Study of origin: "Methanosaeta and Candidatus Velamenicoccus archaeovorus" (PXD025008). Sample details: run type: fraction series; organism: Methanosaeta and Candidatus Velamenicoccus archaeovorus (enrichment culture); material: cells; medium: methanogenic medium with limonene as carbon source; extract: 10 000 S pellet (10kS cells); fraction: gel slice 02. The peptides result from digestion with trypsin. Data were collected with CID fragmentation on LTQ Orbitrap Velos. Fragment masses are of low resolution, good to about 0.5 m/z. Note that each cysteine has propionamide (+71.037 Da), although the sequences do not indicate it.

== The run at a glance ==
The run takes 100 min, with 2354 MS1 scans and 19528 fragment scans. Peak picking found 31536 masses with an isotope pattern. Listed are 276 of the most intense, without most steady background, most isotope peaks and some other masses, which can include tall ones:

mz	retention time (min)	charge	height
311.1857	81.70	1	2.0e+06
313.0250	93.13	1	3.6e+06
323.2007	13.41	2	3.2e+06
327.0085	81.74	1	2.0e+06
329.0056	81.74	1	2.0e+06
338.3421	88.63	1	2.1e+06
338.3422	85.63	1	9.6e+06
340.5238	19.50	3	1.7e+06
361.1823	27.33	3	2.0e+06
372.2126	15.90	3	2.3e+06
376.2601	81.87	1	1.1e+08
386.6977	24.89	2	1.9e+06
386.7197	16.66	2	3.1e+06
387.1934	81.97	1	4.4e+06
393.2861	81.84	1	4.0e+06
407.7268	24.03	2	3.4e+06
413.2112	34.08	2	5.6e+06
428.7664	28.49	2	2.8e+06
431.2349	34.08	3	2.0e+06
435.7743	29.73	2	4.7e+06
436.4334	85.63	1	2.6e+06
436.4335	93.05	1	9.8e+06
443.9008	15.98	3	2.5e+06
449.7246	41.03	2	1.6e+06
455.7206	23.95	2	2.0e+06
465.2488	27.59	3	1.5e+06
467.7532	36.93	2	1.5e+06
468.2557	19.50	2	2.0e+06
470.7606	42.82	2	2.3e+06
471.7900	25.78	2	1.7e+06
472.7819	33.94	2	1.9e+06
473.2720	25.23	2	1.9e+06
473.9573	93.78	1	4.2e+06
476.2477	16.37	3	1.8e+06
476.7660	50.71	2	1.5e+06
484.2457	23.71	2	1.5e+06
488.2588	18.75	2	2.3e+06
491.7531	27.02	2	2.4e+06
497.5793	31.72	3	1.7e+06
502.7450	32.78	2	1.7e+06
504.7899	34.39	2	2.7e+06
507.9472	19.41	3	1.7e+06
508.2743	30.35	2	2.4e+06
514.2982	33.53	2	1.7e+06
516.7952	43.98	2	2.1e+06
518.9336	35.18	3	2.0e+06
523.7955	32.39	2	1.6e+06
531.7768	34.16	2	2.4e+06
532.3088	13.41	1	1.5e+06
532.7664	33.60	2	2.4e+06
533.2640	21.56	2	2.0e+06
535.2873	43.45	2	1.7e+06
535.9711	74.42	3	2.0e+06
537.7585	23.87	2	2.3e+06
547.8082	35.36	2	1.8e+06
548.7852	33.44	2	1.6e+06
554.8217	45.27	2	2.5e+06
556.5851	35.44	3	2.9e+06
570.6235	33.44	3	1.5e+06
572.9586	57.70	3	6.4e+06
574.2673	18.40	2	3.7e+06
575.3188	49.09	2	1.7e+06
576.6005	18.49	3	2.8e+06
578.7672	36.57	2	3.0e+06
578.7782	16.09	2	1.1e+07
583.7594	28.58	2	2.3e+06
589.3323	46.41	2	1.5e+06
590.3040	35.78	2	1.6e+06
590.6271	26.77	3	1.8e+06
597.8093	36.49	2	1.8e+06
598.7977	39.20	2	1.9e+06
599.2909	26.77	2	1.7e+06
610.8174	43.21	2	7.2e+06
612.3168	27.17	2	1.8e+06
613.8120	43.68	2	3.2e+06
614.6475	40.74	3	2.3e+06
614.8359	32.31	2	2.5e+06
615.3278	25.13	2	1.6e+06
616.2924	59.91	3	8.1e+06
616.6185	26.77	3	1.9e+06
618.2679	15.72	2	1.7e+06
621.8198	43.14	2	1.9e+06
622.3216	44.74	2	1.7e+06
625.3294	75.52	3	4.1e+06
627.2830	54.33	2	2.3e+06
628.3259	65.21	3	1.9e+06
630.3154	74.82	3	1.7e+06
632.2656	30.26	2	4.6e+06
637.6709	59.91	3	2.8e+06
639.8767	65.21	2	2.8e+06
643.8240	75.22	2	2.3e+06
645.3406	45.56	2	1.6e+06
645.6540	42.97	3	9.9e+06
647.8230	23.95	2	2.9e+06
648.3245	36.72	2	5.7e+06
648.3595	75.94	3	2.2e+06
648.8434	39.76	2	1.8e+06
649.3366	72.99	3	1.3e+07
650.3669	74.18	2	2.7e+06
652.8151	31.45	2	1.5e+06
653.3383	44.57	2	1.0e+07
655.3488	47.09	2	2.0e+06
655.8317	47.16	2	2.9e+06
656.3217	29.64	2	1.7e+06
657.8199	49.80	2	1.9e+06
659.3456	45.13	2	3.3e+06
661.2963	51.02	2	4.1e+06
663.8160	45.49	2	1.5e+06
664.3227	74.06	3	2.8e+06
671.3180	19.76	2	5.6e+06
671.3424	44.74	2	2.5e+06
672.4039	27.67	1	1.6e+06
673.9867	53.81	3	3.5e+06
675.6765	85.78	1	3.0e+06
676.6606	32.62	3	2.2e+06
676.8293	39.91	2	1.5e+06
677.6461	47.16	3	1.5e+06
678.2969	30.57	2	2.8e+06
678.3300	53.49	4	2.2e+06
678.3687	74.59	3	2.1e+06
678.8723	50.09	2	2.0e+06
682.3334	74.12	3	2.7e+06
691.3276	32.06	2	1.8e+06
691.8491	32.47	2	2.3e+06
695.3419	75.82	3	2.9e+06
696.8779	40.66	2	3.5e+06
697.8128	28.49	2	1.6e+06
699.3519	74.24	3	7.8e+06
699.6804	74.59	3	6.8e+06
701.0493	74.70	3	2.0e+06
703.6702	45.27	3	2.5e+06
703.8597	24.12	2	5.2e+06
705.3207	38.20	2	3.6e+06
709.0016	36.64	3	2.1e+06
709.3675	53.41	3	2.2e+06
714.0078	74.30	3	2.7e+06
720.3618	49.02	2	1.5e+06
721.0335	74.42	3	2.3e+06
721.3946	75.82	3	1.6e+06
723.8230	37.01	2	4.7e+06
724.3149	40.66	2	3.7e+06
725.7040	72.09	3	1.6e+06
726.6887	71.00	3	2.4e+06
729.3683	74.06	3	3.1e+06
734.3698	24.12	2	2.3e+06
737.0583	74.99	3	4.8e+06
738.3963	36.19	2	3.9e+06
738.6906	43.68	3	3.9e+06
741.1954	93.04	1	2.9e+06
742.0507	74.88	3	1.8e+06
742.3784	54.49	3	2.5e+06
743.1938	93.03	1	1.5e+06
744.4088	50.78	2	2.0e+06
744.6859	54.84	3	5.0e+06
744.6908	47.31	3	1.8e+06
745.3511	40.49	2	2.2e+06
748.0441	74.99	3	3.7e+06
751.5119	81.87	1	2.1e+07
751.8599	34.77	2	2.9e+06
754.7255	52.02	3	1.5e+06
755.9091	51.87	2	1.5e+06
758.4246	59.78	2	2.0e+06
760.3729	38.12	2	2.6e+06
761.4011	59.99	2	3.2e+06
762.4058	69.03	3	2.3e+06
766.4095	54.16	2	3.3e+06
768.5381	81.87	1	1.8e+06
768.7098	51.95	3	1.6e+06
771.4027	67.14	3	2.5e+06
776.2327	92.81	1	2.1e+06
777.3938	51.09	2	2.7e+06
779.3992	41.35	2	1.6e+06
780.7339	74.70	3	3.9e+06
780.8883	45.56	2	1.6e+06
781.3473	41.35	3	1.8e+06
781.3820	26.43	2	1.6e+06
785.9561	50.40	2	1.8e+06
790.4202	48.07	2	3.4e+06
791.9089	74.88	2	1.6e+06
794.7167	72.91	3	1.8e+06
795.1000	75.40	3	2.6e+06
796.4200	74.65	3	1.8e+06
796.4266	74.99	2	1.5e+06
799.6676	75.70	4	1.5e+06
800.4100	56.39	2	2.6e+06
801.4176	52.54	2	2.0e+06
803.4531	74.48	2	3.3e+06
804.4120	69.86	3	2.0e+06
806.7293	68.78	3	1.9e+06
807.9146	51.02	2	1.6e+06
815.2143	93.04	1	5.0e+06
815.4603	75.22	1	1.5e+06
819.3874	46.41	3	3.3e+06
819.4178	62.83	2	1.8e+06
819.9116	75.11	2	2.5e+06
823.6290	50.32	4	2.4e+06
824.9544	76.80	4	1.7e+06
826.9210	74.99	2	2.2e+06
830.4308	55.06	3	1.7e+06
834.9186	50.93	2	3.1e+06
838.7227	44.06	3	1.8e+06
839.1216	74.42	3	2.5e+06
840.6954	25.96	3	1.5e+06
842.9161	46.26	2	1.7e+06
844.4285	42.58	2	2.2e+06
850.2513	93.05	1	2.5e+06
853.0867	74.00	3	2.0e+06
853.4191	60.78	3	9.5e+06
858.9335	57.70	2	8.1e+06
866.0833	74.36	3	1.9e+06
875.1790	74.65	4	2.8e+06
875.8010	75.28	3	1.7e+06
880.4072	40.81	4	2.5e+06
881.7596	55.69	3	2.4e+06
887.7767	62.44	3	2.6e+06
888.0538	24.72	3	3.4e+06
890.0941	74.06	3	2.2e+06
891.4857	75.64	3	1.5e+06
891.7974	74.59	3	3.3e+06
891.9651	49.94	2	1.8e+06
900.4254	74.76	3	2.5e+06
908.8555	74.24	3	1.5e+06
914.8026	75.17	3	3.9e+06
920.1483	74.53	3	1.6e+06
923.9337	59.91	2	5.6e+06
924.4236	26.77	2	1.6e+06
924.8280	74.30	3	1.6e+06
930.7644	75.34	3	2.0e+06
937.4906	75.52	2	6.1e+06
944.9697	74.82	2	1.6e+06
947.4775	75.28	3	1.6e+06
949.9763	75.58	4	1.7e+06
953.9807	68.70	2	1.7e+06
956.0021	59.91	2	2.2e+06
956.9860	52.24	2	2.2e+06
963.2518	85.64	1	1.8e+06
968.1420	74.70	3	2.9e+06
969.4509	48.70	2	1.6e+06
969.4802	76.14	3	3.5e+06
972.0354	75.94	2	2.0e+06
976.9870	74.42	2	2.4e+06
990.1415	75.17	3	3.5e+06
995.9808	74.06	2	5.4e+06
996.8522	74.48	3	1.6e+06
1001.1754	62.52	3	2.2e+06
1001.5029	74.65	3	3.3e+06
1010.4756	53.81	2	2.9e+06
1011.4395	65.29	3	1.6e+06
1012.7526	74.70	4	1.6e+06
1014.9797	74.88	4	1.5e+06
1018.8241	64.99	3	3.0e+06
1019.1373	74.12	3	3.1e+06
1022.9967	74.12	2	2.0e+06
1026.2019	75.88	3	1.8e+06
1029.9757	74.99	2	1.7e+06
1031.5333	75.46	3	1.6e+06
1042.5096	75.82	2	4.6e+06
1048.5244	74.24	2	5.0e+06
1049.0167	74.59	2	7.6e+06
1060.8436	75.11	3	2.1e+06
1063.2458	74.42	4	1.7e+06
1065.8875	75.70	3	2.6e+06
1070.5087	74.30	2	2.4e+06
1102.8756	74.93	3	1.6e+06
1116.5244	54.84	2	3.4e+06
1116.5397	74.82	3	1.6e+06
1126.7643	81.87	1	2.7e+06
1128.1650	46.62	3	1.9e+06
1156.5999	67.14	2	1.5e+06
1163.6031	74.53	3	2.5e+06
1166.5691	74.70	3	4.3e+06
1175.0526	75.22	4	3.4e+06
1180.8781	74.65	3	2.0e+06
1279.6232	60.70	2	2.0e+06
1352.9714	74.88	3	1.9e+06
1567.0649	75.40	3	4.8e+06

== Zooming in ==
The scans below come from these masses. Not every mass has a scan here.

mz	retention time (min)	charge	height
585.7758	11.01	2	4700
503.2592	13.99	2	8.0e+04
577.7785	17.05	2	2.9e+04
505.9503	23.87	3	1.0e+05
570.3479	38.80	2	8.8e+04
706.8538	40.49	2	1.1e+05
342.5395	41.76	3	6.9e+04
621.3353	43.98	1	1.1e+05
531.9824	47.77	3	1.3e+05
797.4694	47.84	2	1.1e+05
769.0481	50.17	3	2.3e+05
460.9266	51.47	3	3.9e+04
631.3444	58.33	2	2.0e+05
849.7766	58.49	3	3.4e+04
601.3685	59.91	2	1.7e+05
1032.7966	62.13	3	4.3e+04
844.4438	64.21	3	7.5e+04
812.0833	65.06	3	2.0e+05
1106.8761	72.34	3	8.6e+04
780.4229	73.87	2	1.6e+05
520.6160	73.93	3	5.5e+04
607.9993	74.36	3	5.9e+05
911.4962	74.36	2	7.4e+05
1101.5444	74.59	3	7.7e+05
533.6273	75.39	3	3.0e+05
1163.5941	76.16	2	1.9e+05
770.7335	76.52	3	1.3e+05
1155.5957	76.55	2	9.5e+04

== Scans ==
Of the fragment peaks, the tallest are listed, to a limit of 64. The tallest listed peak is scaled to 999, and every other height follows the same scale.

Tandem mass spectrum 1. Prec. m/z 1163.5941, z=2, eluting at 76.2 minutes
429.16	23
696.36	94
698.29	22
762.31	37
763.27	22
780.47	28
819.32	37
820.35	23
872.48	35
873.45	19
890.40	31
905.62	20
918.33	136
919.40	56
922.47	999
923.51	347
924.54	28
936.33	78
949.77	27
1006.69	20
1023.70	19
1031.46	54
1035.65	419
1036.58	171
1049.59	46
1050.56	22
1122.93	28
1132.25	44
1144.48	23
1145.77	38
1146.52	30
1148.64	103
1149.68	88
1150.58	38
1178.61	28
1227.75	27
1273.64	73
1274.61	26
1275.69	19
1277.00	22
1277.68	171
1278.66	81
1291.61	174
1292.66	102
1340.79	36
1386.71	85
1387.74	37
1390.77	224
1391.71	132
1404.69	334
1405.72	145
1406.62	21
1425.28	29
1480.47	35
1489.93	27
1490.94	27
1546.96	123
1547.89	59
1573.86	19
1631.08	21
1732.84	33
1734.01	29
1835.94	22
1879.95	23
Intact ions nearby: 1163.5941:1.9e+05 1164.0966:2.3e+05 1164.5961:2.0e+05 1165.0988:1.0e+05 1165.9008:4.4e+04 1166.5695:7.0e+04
Sequences that fit: {"EGLM[+15.9949]FGEGVLEILPEGFGFLR": "very strong, 99%"}
Peak annotations: 429.16 is b4-18, 696.36 is y6, 762.31 is b7-18, 780.47 is b7, 819.32 is b8-18, 918.33 is b9-18, 922.47 is y8, 923.51 is y8 M+1, 936.33 is b9, 1031.46 is b10-18, 1035.65 is y9, 1036.58 is y9 M+1, 1049.59 is b10, 1050.56 is b10 M+1, 1148.64 is y10, 1149.68 is y10 M+1, 1178.61 is b11, 1273.64 is b12-18, 1277.68 is y11, 1278.66 is y11 M+1, 1291.61 is b12, 1292.66 is b12 M+1, 1386.71 is b13-18, 1387.74 is b13-18 M+1, 1390.77 is y12, 1391.71 is y12 M+1, 1404.69 is b13, 1405.72 is b13 M+1, 1489.93 is y13, 1490.94 is y13 M+1, 1546.96 is y14, 1547.89 is y14 M+1, 1732.84 is y16, 1734.01 is y16 M+1, 1879.95 is y17

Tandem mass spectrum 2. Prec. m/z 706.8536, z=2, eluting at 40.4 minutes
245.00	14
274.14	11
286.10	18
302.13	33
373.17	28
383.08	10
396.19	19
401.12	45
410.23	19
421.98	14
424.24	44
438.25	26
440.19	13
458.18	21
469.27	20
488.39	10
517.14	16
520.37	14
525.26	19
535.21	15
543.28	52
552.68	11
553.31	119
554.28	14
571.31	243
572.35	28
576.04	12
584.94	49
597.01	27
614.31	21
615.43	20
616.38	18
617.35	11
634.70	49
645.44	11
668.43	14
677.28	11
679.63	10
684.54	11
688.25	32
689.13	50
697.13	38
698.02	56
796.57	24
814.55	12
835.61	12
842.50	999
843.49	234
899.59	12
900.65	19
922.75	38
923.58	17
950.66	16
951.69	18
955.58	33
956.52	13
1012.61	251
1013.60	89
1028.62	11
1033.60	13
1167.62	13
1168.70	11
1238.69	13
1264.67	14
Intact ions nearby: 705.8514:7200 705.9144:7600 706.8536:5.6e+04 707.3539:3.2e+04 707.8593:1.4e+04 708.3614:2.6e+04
Sequences that fit: {"DEGVGIPQEEIAR": "very strong, 99%"}
Peak annotations: 302.13 is b3, 373.17 is a4, 401.12 is b4, 458.18 is b5, 469.27 is y8-18(2+), 543.28 is a6, 553.31 is b6-18, 554.28 is b6-18 M+1, 571.31 is b6, 572.35 is b6 M+1, 584.94 is y11(2+), 698.02 is precursor-18(2+), 796.57 is b8, 842.50 is y7, 843.49 is y7 M+1, 955.58 is y8, 956.52 is y8 M+1, 1012.61 is y9, 1013.60 is y9 M+1

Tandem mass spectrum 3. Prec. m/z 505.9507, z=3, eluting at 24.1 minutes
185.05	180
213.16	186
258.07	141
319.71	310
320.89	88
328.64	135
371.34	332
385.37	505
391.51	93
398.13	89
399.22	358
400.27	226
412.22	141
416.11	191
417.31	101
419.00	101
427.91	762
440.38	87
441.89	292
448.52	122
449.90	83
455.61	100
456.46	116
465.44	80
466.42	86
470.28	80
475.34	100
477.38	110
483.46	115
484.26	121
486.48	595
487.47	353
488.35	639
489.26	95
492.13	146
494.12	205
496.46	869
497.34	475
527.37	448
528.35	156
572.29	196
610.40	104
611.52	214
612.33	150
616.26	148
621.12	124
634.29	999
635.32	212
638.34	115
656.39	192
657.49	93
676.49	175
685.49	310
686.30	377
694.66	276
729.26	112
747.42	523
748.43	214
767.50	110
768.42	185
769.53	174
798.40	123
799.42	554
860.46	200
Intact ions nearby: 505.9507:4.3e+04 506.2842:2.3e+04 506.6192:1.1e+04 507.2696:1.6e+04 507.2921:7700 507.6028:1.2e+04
Sequences that fit: {"RIEKELLETQEK": "very strong, 99%"}
Peak annotations: 328.64 is b5(2+), 385.37 is b6(2+), 399.22 is b3, 441.89 is b7(2+), 527.37 is b4, 528.35 is b4 M+1, 616.26 is y5-18, 621.12 is b10(2+), 634.29 is y5, 635.32 is y5 M+1, 638.34 is b5-18, 656.39 is b5, 657.49 is b5 M+1, 676.49 is b11-18(2+), 685.49 is b11(2+), 747.42 is y6, 748.43 is y6 M+1, 860.46 is y7

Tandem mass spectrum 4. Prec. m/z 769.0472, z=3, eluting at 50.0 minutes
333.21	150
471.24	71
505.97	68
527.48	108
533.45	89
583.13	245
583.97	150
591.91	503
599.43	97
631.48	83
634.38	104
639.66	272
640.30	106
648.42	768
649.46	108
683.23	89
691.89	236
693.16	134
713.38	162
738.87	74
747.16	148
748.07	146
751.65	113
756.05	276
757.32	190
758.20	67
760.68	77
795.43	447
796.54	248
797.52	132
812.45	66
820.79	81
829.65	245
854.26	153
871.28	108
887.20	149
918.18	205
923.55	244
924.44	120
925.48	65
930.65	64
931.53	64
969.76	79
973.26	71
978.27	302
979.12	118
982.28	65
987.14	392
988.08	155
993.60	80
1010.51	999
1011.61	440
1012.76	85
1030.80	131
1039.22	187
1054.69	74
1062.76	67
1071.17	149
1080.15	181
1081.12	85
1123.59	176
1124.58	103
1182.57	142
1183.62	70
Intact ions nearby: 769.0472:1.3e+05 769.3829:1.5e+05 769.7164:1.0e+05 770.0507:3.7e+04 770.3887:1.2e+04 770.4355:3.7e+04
Sequences that fit: {"DLNQKNPNEEISQFDSISVK": "very strong, 99%"}
Peak annotations: 333.21 is y3, 471.24 is b4, 505.97 is y9(2+), 527.48 is b9(2+), 533.45 is y5, 591.91 is b10(2+), 599.43 is b5, 648.42 is y6 or b11(2+), 713.38 is b6, 756.05 is b13(2+), 795.43 is y7, 796.54 is y7 M+1, 829.65 is b14(2+), 854.26 is y15(2+), 887.20 is b15(2+), 918.18 is y16(2+), 923.55 is y8, 930.65 is b16(2+), 978.27 is b17-18(2+), 982.28 is y17(2+), 987.14 is b17(2+), 1010.51 is y9, 1011.61 is y9 M+1, 1030.80 is b18(2+) or y18-17(2+), 1039.22 is y18(2+), 1071.17 is b19-18(2+), 1080.15 is b19(2+), 1123.59 is y10, 1124.58 is y10 M+1, 1182.57 is b10, 1183.62 is b10 M+1

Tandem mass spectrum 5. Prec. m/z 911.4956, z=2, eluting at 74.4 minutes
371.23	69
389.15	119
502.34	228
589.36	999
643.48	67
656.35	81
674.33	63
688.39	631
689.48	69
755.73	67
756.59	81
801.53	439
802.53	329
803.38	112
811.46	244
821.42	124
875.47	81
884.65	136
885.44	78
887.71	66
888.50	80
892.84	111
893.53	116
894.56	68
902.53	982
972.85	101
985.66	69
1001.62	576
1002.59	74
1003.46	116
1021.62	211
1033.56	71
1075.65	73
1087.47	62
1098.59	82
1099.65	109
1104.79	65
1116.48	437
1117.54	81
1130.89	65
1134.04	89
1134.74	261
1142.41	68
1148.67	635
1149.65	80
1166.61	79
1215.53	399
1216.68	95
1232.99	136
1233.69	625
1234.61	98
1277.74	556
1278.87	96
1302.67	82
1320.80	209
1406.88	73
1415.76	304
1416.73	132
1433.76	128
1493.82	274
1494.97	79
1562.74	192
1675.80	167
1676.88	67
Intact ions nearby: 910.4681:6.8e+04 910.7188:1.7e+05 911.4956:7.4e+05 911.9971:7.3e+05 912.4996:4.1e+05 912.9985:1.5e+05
Sequences that fit: {"SLQSEEFVTLVSLEIK": "very strong, 99%"}
Peak annotations: 371.23 is y3-18, 389.15 is y3, 502.34 is y4, 589.36 is y5, 656.35 is b6-18, 674.33 is b6, 688.39 is y6, 689.48 is y6 M+1, 801.53 is y7, 811.46 is y14(2+), 821.42 is b7, 884.65 is y8-18, 1001.62 is y9, 1002.59 is y9 M+1, 1003.46 is b9-18, 1021.62 is b9, 1116.48 is b10-18, 1148.67 is y10, 1149.65 is y10 M+1, 1233.69 is b11, 1234.61 is b11 M+1, 1277.74 is y11, 1278.87 is y11 M+1, 1302.67 is b12-18, 1320.80 is b12, 1406.88 is y12, 1415.76 is b13-18, 1433.76 is b13, 1493.82 is y13, 1494.97 is y13 M+1, 1562.74 is b14, 1675.80 is b15, 1676.88 is b15 M+1

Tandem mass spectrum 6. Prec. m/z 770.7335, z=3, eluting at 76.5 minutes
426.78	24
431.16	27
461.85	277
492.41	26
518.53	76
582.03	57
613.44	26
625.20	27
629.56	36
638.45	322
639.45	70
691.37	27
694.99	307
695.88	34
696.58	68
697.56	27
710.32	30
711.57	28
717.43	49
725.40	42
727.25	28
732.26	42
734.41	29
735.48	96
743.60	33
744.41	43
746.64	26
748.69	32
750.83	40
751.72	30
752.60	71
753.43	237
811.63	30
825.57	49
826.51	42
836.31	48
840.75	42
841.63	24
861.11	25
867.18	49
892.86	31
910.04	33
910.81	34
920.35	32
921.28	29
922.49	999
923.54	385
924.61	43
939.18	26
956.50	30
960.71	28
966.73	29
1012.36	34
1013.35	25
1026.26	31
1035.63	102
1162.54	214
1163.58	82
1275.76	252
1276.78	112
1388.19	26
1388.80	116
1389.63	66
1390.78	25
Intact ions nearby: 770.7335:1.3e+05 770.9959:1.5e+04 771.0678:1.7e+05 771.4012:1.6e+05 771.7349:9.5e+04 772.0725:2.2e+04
Against scan 1, the neutral mass is about 15.99 Da lighter. Recurring here: that scan's y8 and y9. Moved by the same mass: that scan's b11 to 1162.54, b12 to 1275.76, b13 to 1388.80.
Sequences that fit: {"EGLMFGEGVLEILPEGFGFLR": "very strong, 99%"}
Peak annotations: 431.16 is b4, 461.85 is y8(2+), 492.41 is y4, 582.03 is b11(2+), 638.45 is b12(2+), 694.99 is b13(2+), 743.60 is b14(2+), 825.57 is y7, 867.18 is y16(2+), 910.04 is b17(2+), 922.49 is y8, 923.54 is y8 M+1, 1035.63 is y9, 1162.54 is b11, 1163.58 is b11 M+1, 1275.76 is b12, 1276.78 is b12 M+1, 1388.80 is b13, 1389.63 is b13 M+1

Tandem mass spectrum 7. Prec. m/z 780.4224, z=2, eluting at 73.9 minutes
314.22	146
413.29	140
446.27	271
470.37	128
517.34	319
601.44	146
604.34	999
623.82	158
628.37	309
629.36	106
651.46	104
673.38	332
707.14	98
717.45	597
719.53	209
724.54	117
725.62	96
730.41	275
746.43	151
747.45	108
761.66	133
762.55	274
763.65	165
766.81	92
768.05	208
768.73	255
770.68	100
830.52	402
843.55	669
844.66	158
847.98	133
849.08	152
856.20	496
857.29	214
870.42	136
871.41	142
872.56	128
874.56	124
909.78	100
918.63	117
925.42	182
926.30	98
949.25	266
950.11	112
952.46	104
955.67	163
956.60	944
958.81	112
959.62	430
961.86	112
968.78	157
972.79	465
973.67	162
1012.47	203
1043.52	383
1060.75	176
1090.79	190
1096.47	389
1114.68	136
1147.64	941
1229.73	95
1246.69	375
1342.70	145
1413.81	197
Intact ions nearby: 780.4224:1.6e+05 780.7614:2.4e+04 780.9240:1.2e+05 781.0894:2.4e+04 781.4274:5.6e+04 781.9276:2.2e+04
Sequences that fit: {"DVVVGMEIISADLAK": "very strong, 99%"}
Peak annotations: 314.22 is b3, 413.29 is b4, 446.27 is y4, 470.37 is b5, 517.34 is y5, 601.44 is b6, 604.34 is y6, 623.82 is y12(2+), 673.38 is y13(2+), 717.45 is y7, 730.41 is b7, 830.52 is y8, 843.55 is b8, 844.66 is b8 M+1, 956.60 is b9, 959.62 is y9, 1043.52 is b10, 1114.68 is b11, 1147.64 is y11, 1229.73 is b12, 1246.69 is y12, 1342.70 is b13, 1413.81 is b14

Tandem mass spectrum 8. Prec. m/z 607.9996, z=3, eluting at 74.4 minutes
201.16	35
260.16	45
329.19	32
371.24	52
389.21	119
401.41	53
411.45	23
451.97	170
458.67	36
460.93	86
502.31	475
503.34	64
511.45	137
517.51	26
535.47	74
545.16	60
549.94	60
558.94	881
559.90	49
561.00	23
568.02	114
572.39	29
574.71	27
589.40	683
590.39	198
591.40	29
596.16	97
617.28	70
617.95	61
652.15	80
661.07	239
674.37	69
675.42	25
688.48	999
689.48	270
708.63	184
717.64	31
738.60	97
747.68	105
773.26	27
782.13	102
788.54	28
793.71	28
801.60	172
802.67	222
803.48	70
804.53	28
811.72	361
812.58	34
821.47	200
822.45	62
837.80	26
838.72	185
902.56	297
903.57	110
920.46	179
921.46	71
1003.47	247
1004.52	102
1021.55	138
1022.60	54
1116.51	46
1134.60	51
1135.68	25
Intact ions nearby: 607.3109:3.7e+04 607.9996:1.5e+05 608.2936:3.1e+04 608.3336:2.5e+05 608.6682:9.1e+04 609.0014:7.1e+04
Same neutral mass as scan 5, at another charge and at about the same time. Recurring here: that scan's b7, b9, y3, y4, y5, y6, y7 and y14(2+).
Sequences that fit: {"SLQSEEFVTLVSLEIK": "very strong, 99%"}
Peak annotations: 201.16 is b2, 260.16 is y2, 329.19 is b3, 371.24 is y3-18, 389.21 is y3, 401.41 is y7(2+), 451.97 is y8(2+) or b8-18(2+), 460.93 is b8(2+), 502.31 is y4, 503.34 is y4 M+1, 511.45 is b9(2+), 545.16 is b5, 558.94 is b10-18(2+), 568.02 is b10(2+), 572.39 is y5-17, 589.40 is y5, 590.39 is y5 M+1, 617.28 is b11(2+), 652.15 is b12-18(2+), 661.07 is b12(2+), 674.37 is b6, 675.42 is b6 M+1, 688.48 is y6, 689.48 is y6 M+1, 708.63 is b13-18(2+), 717.64 is b13(2+), 738.60 is y13-18(2+), 747.68 is y13(2+), 782.13 is b14(2+), 801.60 is y7, 802.67 is y14-18(2+), 811.72 is y14(2+), 821.47 is b7, 822.45 is b7 M+1, 838.72 is b15(2+), 902.56 is y8, 903.57 is y8 M+1, 920.46 is b8, 921.46 is b8 M+1, 1003.47 is b9-18, 1004.52 is b9-18 M+1, 1021.55 is b9, 1022.60 is b9 M+1, 1134.60 is b10, 1135.68 is b10 M+1

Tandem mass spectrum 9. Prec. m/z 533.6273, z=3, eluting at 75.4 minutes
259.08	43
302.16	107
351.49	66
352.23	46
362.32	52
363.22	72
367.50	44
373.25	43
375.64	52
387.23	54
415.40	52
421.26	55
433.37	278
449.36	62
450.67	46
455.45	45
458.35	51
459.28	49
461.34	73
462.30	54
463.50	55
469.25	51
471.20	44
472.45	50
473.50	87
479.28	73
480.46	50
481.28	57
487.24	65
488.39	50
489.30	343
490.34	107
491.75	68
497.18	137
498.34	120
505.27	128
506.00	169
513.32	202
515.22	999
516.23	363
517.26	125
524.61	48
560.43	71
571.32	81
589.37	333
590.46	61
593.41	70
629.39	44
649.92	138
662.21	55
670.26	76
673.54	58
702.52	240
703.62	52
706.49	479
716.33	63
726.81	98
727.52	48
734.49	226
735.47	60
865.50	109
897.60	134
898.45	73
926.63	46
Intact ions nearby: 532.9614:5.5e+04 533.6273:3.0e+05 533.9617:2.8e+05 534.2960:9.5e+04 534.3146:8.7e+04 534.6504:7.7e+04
Sequences that fit: {"TQEVLYYISELLK": "very strong, 99%"}
Peak annotations: 373.25 is y3, 433.37 is y7(2+), 458.35 is b4, 506.00 is b8(2+) or y8-18(2+), 515.22 is y8(2+), 571.32 is b5 or y9(2+), 589.37 is y5, 590.46 is y5 M+1, 702.52 is y6, 703.62 is y6 M+1, 726.81 is b12(2+), 734.49 is b6, 735.47 is b6 M+1, 865.50 is y7, 897.60 is b7, 898.45 is b7 M+1

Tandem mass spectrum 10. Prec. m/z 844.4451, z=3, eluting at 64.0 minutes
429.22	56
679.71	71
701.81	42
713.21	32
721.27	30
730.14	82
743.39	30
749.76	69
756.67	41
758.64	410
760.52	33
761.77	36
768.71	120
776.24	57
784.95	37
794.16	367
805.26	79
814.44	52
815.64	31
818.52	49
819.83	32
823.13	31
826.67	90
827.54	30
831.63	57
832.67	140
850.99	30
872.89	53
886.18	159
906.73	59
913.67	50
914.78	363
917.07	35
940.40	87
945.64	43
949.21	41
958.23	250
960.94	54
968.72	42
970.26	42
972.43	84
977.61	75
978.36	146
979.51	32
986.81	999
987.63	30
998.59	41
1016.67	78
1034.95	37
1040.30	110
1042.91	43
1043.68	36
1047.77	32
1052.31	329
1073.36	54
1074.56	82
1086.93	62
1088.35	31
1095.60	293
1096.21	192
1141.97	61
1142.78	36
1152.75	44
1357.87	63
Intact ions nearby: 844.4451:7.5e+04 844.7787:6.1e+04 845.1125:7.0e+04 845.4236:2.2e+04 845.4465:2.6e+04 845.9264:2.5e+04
Sequences that fit: {"LDISMGSGALAGTPIASSIYTHQIK": "strong, 90%"}
Peak annotations: 429.22 is b4, 679.71 is y12(2+), 730.14 is y13(2+), 758.64 is y14(2+), 768.71 is y23(3+), 794.16 is y15(2+), 832.67 is b9, 886.18 is y17(2+), 914.78 is y18(2+), 945.64 is b10, 958.23 is y19(2+), 986.81 is y20(2+), 998.59 is b11-18, 1016.67 is b11, 1052.31 is y21(2+), 1095.60 is y22(2+), 1357.87 is y12

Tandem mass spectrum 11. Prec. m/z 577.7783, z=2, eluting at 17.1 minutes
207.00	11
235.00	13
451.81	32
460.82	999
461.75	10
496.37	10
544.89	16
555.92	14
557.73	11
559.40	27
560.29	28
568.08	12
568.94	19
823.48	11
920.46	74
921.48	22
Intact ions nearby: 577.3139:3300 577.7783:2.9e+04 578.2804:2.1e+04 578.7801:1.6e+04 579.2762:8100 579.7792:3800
Sequences that fit: {"YAPGSTTQMAK": "strong, 85%"}
Peak annotations: 451.81 is y9-18(2+), 460.82 is y9(2+), 559.40 is b6-18, 560.29 is y5-18

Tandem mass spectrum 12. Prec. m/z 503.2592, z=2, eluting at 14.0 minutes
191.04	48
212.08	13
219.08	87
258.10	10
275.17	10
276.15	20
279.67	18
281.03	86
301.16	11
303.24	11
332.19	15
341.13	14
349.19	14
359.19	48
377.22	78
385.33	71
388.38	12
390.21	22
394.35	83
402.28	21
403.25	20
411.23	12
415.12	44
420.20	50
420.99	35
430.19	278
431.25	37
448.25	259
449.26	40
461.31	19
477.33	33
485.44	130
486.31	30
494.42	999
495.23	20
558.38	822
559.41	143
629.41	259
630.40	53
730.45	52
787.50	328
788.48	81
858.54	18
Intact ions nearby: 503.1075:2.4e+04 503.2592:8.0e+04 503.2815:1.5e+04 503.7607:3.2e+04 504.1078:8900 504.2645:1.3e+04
Sequences that fit: {"FAGTAPASQR": "very strong, 99%"}
Peak annotations: 191.04 is a2, 219.08 is b2, 303.24 is y2, 359.19 is b4-18, 377.22 is b4, 385.33 is y8-18(2+), 390.21 is y3, 394.35 is y8(2+), 420.20 is a5, 430.19 is b5-18 or y9(2+), 448.25 is b5, 449.26 is b5 M+1, 461.31 is y4, 494.42 is precursor-18(2+), 558.38 is y5, 559.41 is y5 M+1, 629.41 is y6, 630.40 is y6 M+1, 730.45 is y7, 787.50 is y8, 788.48 is y8 M+1

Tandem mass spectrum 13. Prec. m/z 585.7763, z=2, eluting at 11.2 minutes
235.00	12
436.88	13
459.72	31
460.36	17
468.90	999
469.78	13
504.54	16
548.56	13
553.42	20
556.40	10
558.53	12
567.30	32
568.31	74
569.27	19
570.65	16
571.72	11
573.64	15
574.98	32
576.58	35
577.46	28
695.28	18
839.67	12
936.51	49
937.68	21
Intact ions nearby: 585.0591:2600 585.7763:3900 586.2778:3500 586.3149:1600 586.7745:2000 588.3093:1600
Sequences that fit: {"YAPGSTTQM[+15.9949]AK": "strong, 85%"}
Peak annotations: 459.72 is y9-18(2+), 468.90 is y9(2+)

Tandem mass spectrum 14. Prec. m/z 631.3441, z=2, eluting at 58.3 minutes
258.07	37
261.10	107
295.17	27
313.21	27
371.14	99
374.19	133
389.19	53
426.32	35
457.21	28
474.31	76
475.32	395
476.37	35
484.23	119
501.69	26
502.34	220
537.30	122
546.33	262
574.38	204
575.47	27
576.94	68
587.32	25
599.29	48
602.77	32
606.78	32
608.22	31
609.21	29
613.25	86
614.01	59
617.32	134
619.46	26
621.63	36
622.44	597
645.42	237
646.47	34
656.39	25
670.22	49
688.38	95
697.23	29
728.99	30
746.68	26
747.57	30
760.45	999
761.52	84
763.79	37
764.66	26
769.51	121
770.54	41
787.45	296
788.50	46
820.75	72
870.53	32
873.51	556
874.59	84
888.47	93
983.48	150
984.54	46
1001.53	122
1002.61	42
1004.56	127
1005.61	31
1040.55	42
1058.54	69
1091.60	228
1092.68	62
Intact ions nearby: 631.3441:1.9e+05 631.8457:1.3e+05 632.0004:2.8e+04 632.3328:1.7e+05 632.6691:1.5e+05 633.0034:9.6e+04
Sequences that fit: {"GLSMLDAVTIGGK": "very strong, 99%"}
Peak annotations: 258.07 is b3, 261.10 is y3, 371.14 is b4-18, 374.19 is y4, 389.19 is b4, 457.21 is y5-18, 474.31 is a5, 475.32 is y5, 476.37 is y5 M+1, 484.23 is b5-18, 502.34 is b5, 537.30 is y11-18(2+), 546.33 is y11(2+), 574.38 is y6, 575.47 is y6 M+1, 599.29 is b6-18, 617.32 is b6, 622.44 is precursor-18(2+), 645.42 is y7, 646.47 is y7 M+1, 688.38 is b7, 760.45 is y8, 761.52 is y8 M+1, 769.51 is b8-18, 770.54 is b8-18 M+1, 787.45 is b8, 788.50 is b8 M+1, 870.53 is b9-18, 873.51 is y9, 874.59 is y9 M+1, 888.47 is b9, 983.48 is b10-18, 984.54 is b10-18 M+1, 1001.53 is b10, 1002.61 is b10 M+1, 1004.56 is y10, 1005.61 is y10 M+1, 1040.55 is b11-18, 1058.54 is b11, 1091.60 is y11, 1092.68 is y11 M+1

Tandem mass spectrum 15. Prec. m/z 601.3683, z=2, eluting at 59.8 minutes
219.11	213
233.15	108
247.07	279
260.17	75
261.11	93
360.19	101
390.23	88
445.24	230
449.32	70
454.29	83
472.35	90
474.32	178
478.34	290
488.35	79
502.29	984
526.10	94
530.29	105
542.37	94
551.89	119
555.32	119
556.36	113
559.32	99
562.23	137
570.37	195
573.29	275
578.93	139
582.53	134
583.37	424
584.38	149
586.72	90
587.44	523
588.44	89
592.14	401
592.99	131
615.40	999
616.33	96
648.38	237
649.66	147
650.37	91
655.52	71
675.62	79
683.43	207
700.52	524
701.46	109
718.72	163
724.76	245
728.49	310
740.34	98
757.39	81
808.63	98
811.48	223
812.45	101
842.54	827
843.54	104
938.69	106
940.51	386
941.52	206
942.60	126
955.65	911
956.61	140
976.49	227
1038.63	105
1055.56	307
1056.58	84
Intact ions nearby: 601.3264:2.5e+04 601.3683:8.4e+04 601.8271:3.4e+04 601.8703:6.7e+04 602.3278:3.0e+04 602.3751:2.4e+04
Sequences that fit: {"VFINLIGNAIK": "very strong, 99%"}
Peak annotations: 219.11 is a2, 247.07 is b2, 260.17 is y2, 360.19 is b3, 445.24 is y4, 474.32 is b4, 478.34 is y9(2+), 502.29 is y5, 551.89 is y10(2+), 570.37 is b5-17, 587.44 is b5, 588.44 is b5 M+1, 592.14 is precursor-18(2+), 615.40 is y6, 616.33 is y6 M+1, 683.43 is b6-17, 700.52 is b6, 701.46 is b6 M+1, 728.49 is y7, 757.39 is b7, 842.54 is y8, 843.54 is y8 M+1, 955.65 is y9, 956.61 is y9 M+1, 1038.63 is b10-17, 1055.56 is b10, 1056.58 is b10 M+1

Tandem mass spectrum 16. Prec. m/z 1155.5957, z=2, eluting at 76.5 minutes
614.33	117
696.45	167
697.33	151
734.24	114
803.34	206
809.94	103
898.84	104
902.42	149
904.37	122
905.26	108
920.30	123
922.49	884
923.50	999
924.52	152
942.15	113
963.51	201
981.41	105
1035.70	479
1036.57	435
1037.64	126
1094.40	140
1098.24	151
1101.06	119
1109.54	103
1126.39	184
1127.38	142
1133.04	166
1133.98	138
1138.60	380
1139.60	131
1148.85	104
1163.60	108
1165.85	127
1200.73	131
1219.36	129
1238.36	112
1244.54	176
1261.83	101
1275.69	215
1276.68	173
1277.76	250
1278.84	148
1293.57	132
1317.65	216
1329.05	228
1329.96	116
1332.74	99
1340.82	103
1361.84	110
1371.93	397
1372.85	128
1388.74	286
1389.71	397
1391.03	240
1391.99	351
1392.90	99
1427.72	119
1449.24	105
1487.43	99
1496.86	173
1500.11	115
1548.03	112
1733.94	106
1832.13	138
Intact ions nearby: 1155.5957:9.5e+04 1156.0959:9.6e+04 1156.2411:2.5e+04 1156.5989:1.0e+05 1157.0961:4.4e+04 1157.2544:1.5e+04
The same neutral mass as scan 6, at another charge and at about the same time. The peaks in common include scan 6's b12, b13, y8 and y9.
Sequences that fit: {"EGLMFGEGVLEILPEGFGFLR": "strong, 90%"}
Peak annotations: 696.45 is y6, 803.34 is b8-18, 902.42 is b9-18, 922.49 is y8, 1035.70 is y9, 1148.85 is y10, 1275.69 is b12, 1276.68 is b12 M+1, 1277.76 is y11, 1278.84 is y11 M+1, 1388.74 is b13

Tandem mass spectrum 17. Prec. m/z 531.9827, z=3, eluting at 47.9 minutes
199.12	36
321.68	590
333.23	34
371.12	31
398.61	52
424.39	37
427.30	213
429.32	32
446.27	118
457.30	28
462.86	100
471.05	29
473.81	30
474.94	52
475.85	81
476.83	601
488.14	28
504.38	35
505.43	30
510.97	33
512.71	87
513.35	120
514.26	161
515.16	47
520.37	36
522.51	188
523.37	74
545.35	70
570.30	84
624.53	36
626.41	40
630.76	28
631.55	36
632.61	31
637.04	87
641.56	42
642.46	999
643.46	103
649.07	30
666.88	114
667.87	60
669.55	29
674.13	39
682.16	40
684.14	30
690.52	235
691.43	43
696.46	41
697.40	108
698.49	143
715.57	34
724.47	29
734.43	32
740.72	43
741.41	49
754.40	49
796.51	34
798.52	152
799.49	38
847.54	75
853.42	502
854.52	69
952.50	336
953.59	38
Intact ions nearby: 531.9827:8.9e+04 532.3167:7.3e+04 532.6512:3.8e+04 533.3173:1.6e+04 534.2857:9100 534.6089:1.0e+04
Sequences that fit: {"VVVEAQAVGVPVIASR": "very strong, 99%"}
Peak annotations: 199.12 is b2, 321.68 is y6(2+), 333.23 is y3, 427.30 is b4, 446.27 is y4, 475.85 is y10-18(2+), 476.83 is b10(2+), 545.35 is y5, 626.41 is b6, 642.46 is y6, 643.46 is y6 M+1, 649.07 is y13(2+), 666.88 is b14(2+), 697.40 is b7, 698.49 is y14(2+), 724.47 is y7-17, 741.41 is y7, 796.51 is b8, 798.52 is y8, 799.49 is y8 M+1, 853.42 is b9, 854.52 is b9 M+1, 952.50 is b10, 953.59 is b10 M+1

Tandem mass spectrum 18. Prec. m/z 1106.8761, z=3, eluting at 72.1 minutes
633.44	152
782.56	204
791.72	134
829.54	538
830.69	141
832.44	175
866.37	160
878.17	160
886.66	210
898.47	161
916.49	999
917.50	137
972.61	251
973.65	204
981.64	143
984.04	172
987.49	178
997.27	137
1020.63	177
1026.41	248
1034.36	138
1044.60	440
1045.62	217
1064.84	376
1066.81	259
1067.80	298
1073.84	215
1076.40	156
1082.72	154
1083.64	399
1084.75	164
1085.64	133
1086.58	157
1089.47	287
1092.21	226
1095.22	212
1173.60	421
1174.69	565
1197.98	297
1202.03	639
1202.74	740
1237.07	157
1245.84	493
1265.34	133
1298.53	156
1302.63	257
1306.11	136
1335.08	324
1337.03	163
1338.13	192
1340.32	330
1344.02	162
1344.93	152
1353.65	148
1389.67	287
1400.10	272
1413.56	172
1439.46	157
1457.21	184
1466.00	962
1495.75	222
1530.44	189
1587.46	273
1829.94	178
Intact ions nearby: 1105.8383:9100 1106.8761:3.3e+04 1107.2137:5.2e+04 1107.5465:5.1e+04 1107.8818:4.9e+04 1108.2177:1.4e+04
Sequences that fit: {"LGIDSM[+15.9949]PEIEPPSISVISTYEGASPEDVEIK": "strong, 90%"}
Peak annotations: 633.44 is b6, 829.54 is y7, 830.69 is y7 M+1, 832.44 is b16-18(2+), 916.49 is y8, 917.50 is y8 M+1, 972.61 is b9, 987.49 is y9, 1044.60 is y10, 1045.62 is y10 M+1, 1064.84 is b20-18(2+), 1073.84 is b20(2+), 1083.64 is b10-18, 1084.75 is b10-18 M+1, 1173.60 is y11, 1202.03 is b23(2+), 1245.84 is b24(2+), 1344.02 is y25(2+), 1466.00 is b28(2+), 1495.75 is b14, 1530.44 is b29(2+)

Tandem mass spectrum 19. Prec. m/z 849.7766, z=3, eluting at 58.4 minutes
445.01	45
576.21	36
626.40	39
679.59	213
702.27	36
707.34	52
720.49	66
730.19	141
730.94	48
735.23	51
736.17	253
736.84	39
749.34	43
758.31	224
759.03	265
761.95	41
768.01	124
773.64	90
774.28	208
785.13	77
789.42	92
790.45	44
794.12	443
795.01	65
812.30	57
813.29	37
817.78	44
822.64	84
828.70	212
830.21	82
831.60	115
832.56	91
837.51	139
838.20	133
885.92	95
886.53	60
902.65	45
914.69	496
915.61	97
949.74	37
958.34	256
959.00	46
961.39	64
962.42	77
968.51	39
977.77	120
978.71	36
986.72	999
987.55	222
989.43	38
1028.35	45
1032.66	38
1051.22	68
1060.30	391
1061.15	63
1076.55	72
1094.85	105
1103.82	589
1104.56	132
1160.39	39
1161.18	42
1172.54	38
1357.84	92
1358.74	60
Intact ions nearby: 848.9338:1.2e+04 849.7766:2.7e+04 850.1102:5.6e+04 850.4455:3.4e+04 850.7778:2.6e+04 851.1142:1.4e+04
Relative to scan 10, the neutral mass is about 15.99 Da heavier. The peaks in common include that scan's y12(2+), y13(2+), y14(2+), y15(2+), y17(2+), y18(2+), y19(2+) and y20(2+). Moved by the same mass, divided by the ion's charge: scan 10's b11 to 1032.66, y21(2+) to 1060.30, y22(2+) to 1103.82.
Sequences that fit: {"LDISM[+15.9949]GSGALAGTPIASSIYTHQIK": "very strong, 99%"}
Peak annotations: 576.21 is b5, 626.40 is y5, 679.59 is y12(2+), 702.27 is b7-18, 720.49 is b7, 730.19 is y13(2+), 736.17 is y22(3+) or b16(2+), 758.31 is y14(2+), 789.42 is y6, 790.45 is y6 M+1, 794.12 is y15(2+), 885.92 is y17(2+), 902.65 is y7, 914.69 is y18(2+), 958.34 is y19(2+), 977.77 is y20-18(2+), 986.72 is y20(2+), 989.43 is y8, 1032.66 is b11, 1060.30 is y21(2+), 1076.55 is y9, 1103.82 is y22(2+), 1160.39 is y23(2+), 1172.54 is b13-18, 1357.84 is y12, 1358.74 is y12 M+1

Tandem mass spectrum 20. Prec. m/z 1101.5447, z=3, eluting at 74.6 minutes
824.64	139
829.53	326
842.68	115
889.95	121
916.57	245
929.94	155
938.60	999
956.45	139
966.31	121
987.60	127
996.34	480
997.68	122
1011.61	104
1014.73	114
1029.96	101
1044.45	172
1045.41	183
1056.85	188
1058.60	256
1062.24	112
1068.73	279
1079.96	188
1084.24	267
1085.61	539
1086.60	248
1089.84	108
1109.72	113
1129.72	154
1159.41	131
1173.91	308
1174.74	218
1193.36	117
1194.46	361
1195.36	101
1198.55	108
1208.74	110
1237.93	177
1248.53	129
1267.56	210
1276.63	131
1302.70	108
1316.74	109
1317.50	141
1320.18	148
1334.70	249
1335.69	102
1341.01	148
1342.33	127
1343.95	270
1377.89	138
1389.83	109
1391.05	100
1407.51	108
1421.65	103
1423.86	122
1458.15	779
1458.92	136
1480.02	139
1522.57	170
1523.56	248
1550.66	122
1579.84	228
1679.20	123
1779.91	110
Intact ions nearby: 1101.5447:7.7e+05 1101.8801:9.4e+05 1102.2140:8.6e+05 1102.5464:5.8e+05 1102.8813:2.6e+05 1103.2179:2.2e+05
Relative to scan 18, the neutral mass is about 15.99 Da lighter. Shared peaks include scan 18's y7, y8, y9, y10 and y25(2+). Shifted by that mass, divided by the ion's charge: that scan's b23(2+) to 1194.46, b24(2+) to 1237.93, b28(2+) to 1458.15, b29(2+) to 1522.57.
Sequences that fit: {"LGIDSMPEIEPPSISVISTYEGASPEDVEIK": "strong, 90%"}
Peak annotations: 824.64 is b16-18(2+), 829.53 is y7, 889.95 is b17(2+), 916.57 is y8, 938.60 is b9-18, 987.60 is y9, 1044.45 is y10, 1085.61 is b10, 1086.60 is b10 M+1, 1109.72 is y21(2+), 1173.91 is y22(2+), 1194.46 is b23(2+), 1237.93 is b24(2+), 1343.95 is y25(2+), 1458.15 is b28(2+), 1522.57 is b29(2+)

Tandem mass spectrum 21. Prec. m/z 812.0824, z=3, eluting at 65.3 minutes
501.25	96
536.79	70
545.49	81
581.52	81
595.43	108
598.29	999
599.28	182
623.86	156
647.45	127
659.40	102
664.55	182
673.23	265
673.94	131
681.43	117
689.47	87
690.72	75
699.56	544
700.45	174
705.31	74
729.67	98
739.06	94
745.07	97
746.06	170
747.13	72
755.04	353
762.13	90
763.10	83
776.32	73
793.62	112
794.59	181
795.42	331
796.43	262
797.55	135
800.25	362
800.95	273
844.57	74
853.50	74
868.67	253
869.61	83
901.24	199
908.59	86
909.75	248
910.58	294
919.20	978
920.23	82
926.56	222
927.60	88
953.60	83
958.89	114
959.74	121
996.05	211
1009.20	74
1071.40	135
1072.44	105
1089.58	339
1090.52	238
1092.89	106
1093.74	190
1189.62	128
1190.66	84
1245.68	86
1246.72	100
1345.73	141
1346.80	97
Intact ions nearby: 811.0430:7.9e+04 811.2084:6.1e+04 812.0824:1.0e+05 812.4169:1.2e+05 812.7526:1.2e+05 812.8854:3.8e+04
Sequences that fit: {"YRDLVESLNVGVYINTPGPDGR": "very strong, 99%"}
Peak annotations: 501.25 is y5, 545.49 is y10(2+), 598.29 is y6, 599.28 is y6 M+1, 647.45 is b5, 699.56 is y7, 700.45 is y7 M+1, 746.06 is b13-18(2+), 755.04 is b13(2+), 776.32 is b6, 795.42 is y8-18, 868.67 is b15(2+), 919.20 is b16(2+), 926.56 is y9, 927.60 is y9 M+1, 996.05 is b18(2+), 1089.58 is y10, 1189.62 is b10, 1190.66 is b10 M+1, 1245.68 is y12, 1246.72 is b11, 1345.73 is b12, 1346.80 is b12 M+1

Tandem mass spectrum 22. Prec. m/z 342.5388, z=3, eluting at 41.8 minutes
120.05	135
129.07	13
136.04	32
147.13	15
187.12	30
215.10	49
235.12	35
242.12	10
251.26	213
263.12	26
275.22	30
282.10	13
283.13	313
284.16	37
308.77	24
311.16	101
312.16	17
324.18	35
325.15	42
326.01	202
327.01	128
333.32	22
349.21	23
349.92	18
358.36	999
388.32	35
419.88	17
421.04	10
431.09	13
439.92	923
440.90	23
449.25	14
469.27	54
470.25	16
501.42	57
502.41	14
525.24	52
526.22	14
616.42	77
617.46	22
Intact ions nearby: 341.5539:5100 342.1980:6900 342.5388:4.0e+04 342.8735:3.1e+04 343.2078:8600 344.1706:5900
Sequences that fit: {"FYVDLIKK": "very strong, 99%"}
Peak annotations: 120.05 is Imm-F, 136.04 is Imm-Y, 251.26 is y4(2+), 263.12 is b4(2+), 275.22 is y2, 283.13 is a2, 308.77 is y5(2+), 311.16 is b2, 358.36 is y6(2+), 388.32 is y3, 439.92 is y7(2+), 501.42 is y4, 502.41 is y4 M+1, 525.24 is b4, 526.22 is b4 M+1, 616.42 is y5, 617.46 is y5 M+1

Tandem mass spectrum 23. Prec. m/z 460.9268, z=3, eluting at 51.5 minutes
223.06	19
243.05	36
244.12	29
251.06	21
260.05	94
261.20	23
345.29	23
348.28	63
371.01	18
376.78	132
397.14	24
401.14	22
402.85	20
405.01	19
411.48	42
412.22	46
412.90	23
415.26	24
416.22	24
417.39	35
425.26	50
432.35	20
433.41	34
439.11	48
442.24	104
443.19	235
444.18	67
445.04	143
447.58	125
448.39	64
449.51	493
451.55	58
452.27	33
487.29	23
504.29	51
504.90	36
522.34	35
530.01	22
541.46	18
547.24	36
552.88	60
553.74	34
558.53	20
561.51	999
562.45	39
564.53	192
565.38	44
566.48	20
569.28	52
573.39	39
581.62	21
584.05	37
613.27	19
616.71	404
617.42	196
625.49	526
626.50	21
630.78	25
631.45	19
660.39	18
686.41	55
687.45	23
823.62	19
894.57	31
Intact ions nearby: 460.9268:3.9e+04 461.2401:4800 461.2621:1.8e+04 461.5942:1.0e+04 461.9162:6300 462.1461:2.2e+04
Sequences that fit: {"MQNIAHLEALLK": "very strong, 99%"}
Peak annotations: 260.05 is y2 or b2, 348.28 is b6(2+), 412.22 is y7(2+), 447.58 is y8(2+), 487.29 is b4, 504.29 is y9(2+), 561.51 is y10(2+) or b10(2+), 573.39 is y5, 625.49 is y11(2+), 686.41 is y6, 687.45 is y6 M+1, 894.57 is y8

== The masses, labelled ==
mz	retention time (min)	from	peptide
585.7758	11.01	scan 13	YAPGSTTQM[+15.9949]AK
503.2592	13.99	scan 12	FAGTAPASQR
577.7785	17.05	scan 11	YAPGSTTQMAK
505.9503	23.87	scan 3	RIEKELLETQEK
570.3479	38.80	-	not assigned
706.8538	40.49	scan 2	DEGVGIPQEEIAR
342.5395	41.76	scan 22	FYVDLIKK
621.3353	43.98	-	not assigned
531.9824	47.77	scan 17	VVVEAQAVGVPVIASR
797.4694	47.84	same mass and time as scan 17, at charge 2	VVVEAQAVGVPVIASR
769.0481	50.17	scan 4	DLNQKNPNEEISQFDSISVK
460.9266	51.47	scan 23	MQNIAHLEALLK
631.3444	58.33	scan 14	GLSMLDAVTIGGK
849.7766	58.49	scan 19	LDISM[+15.9949]GSGALAGTPIASSIYTHQIK
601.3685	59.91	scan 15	VFINLIGNAIK
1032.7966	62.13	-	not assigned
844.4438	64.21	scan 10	LDISMGSGALAGTPIASSIYTHQIK
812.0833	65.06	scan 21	YRDLVESLNVGVYINTPGPDGR
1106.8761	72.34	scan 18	LGIDSM[+15.9949]PEIEPPSISVISTYEGASPEDVEIK
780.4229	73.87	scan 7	DVVVGMEIISADLAK
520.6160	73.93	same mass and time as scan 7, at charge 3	DVVVGMEIISADLAK
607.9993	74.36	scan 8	SLQSEEFVTLVSLEIK
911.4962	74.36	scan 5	SLQSEEFVTLVSLEIK
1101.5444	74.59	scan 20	LGIDSMPEIEPPSISVISTYEGASPEDVEIK
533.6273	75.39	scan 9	TQEVLYYISELLK
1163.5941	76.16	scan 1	EGLM[+15.9949]FGEGVLEILPEGFGFLR
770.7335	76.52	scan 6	EGLMFGEGVLEILPEGFGFLR
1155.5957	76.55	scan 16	EGLMFGEGVLEILPEGFGFLR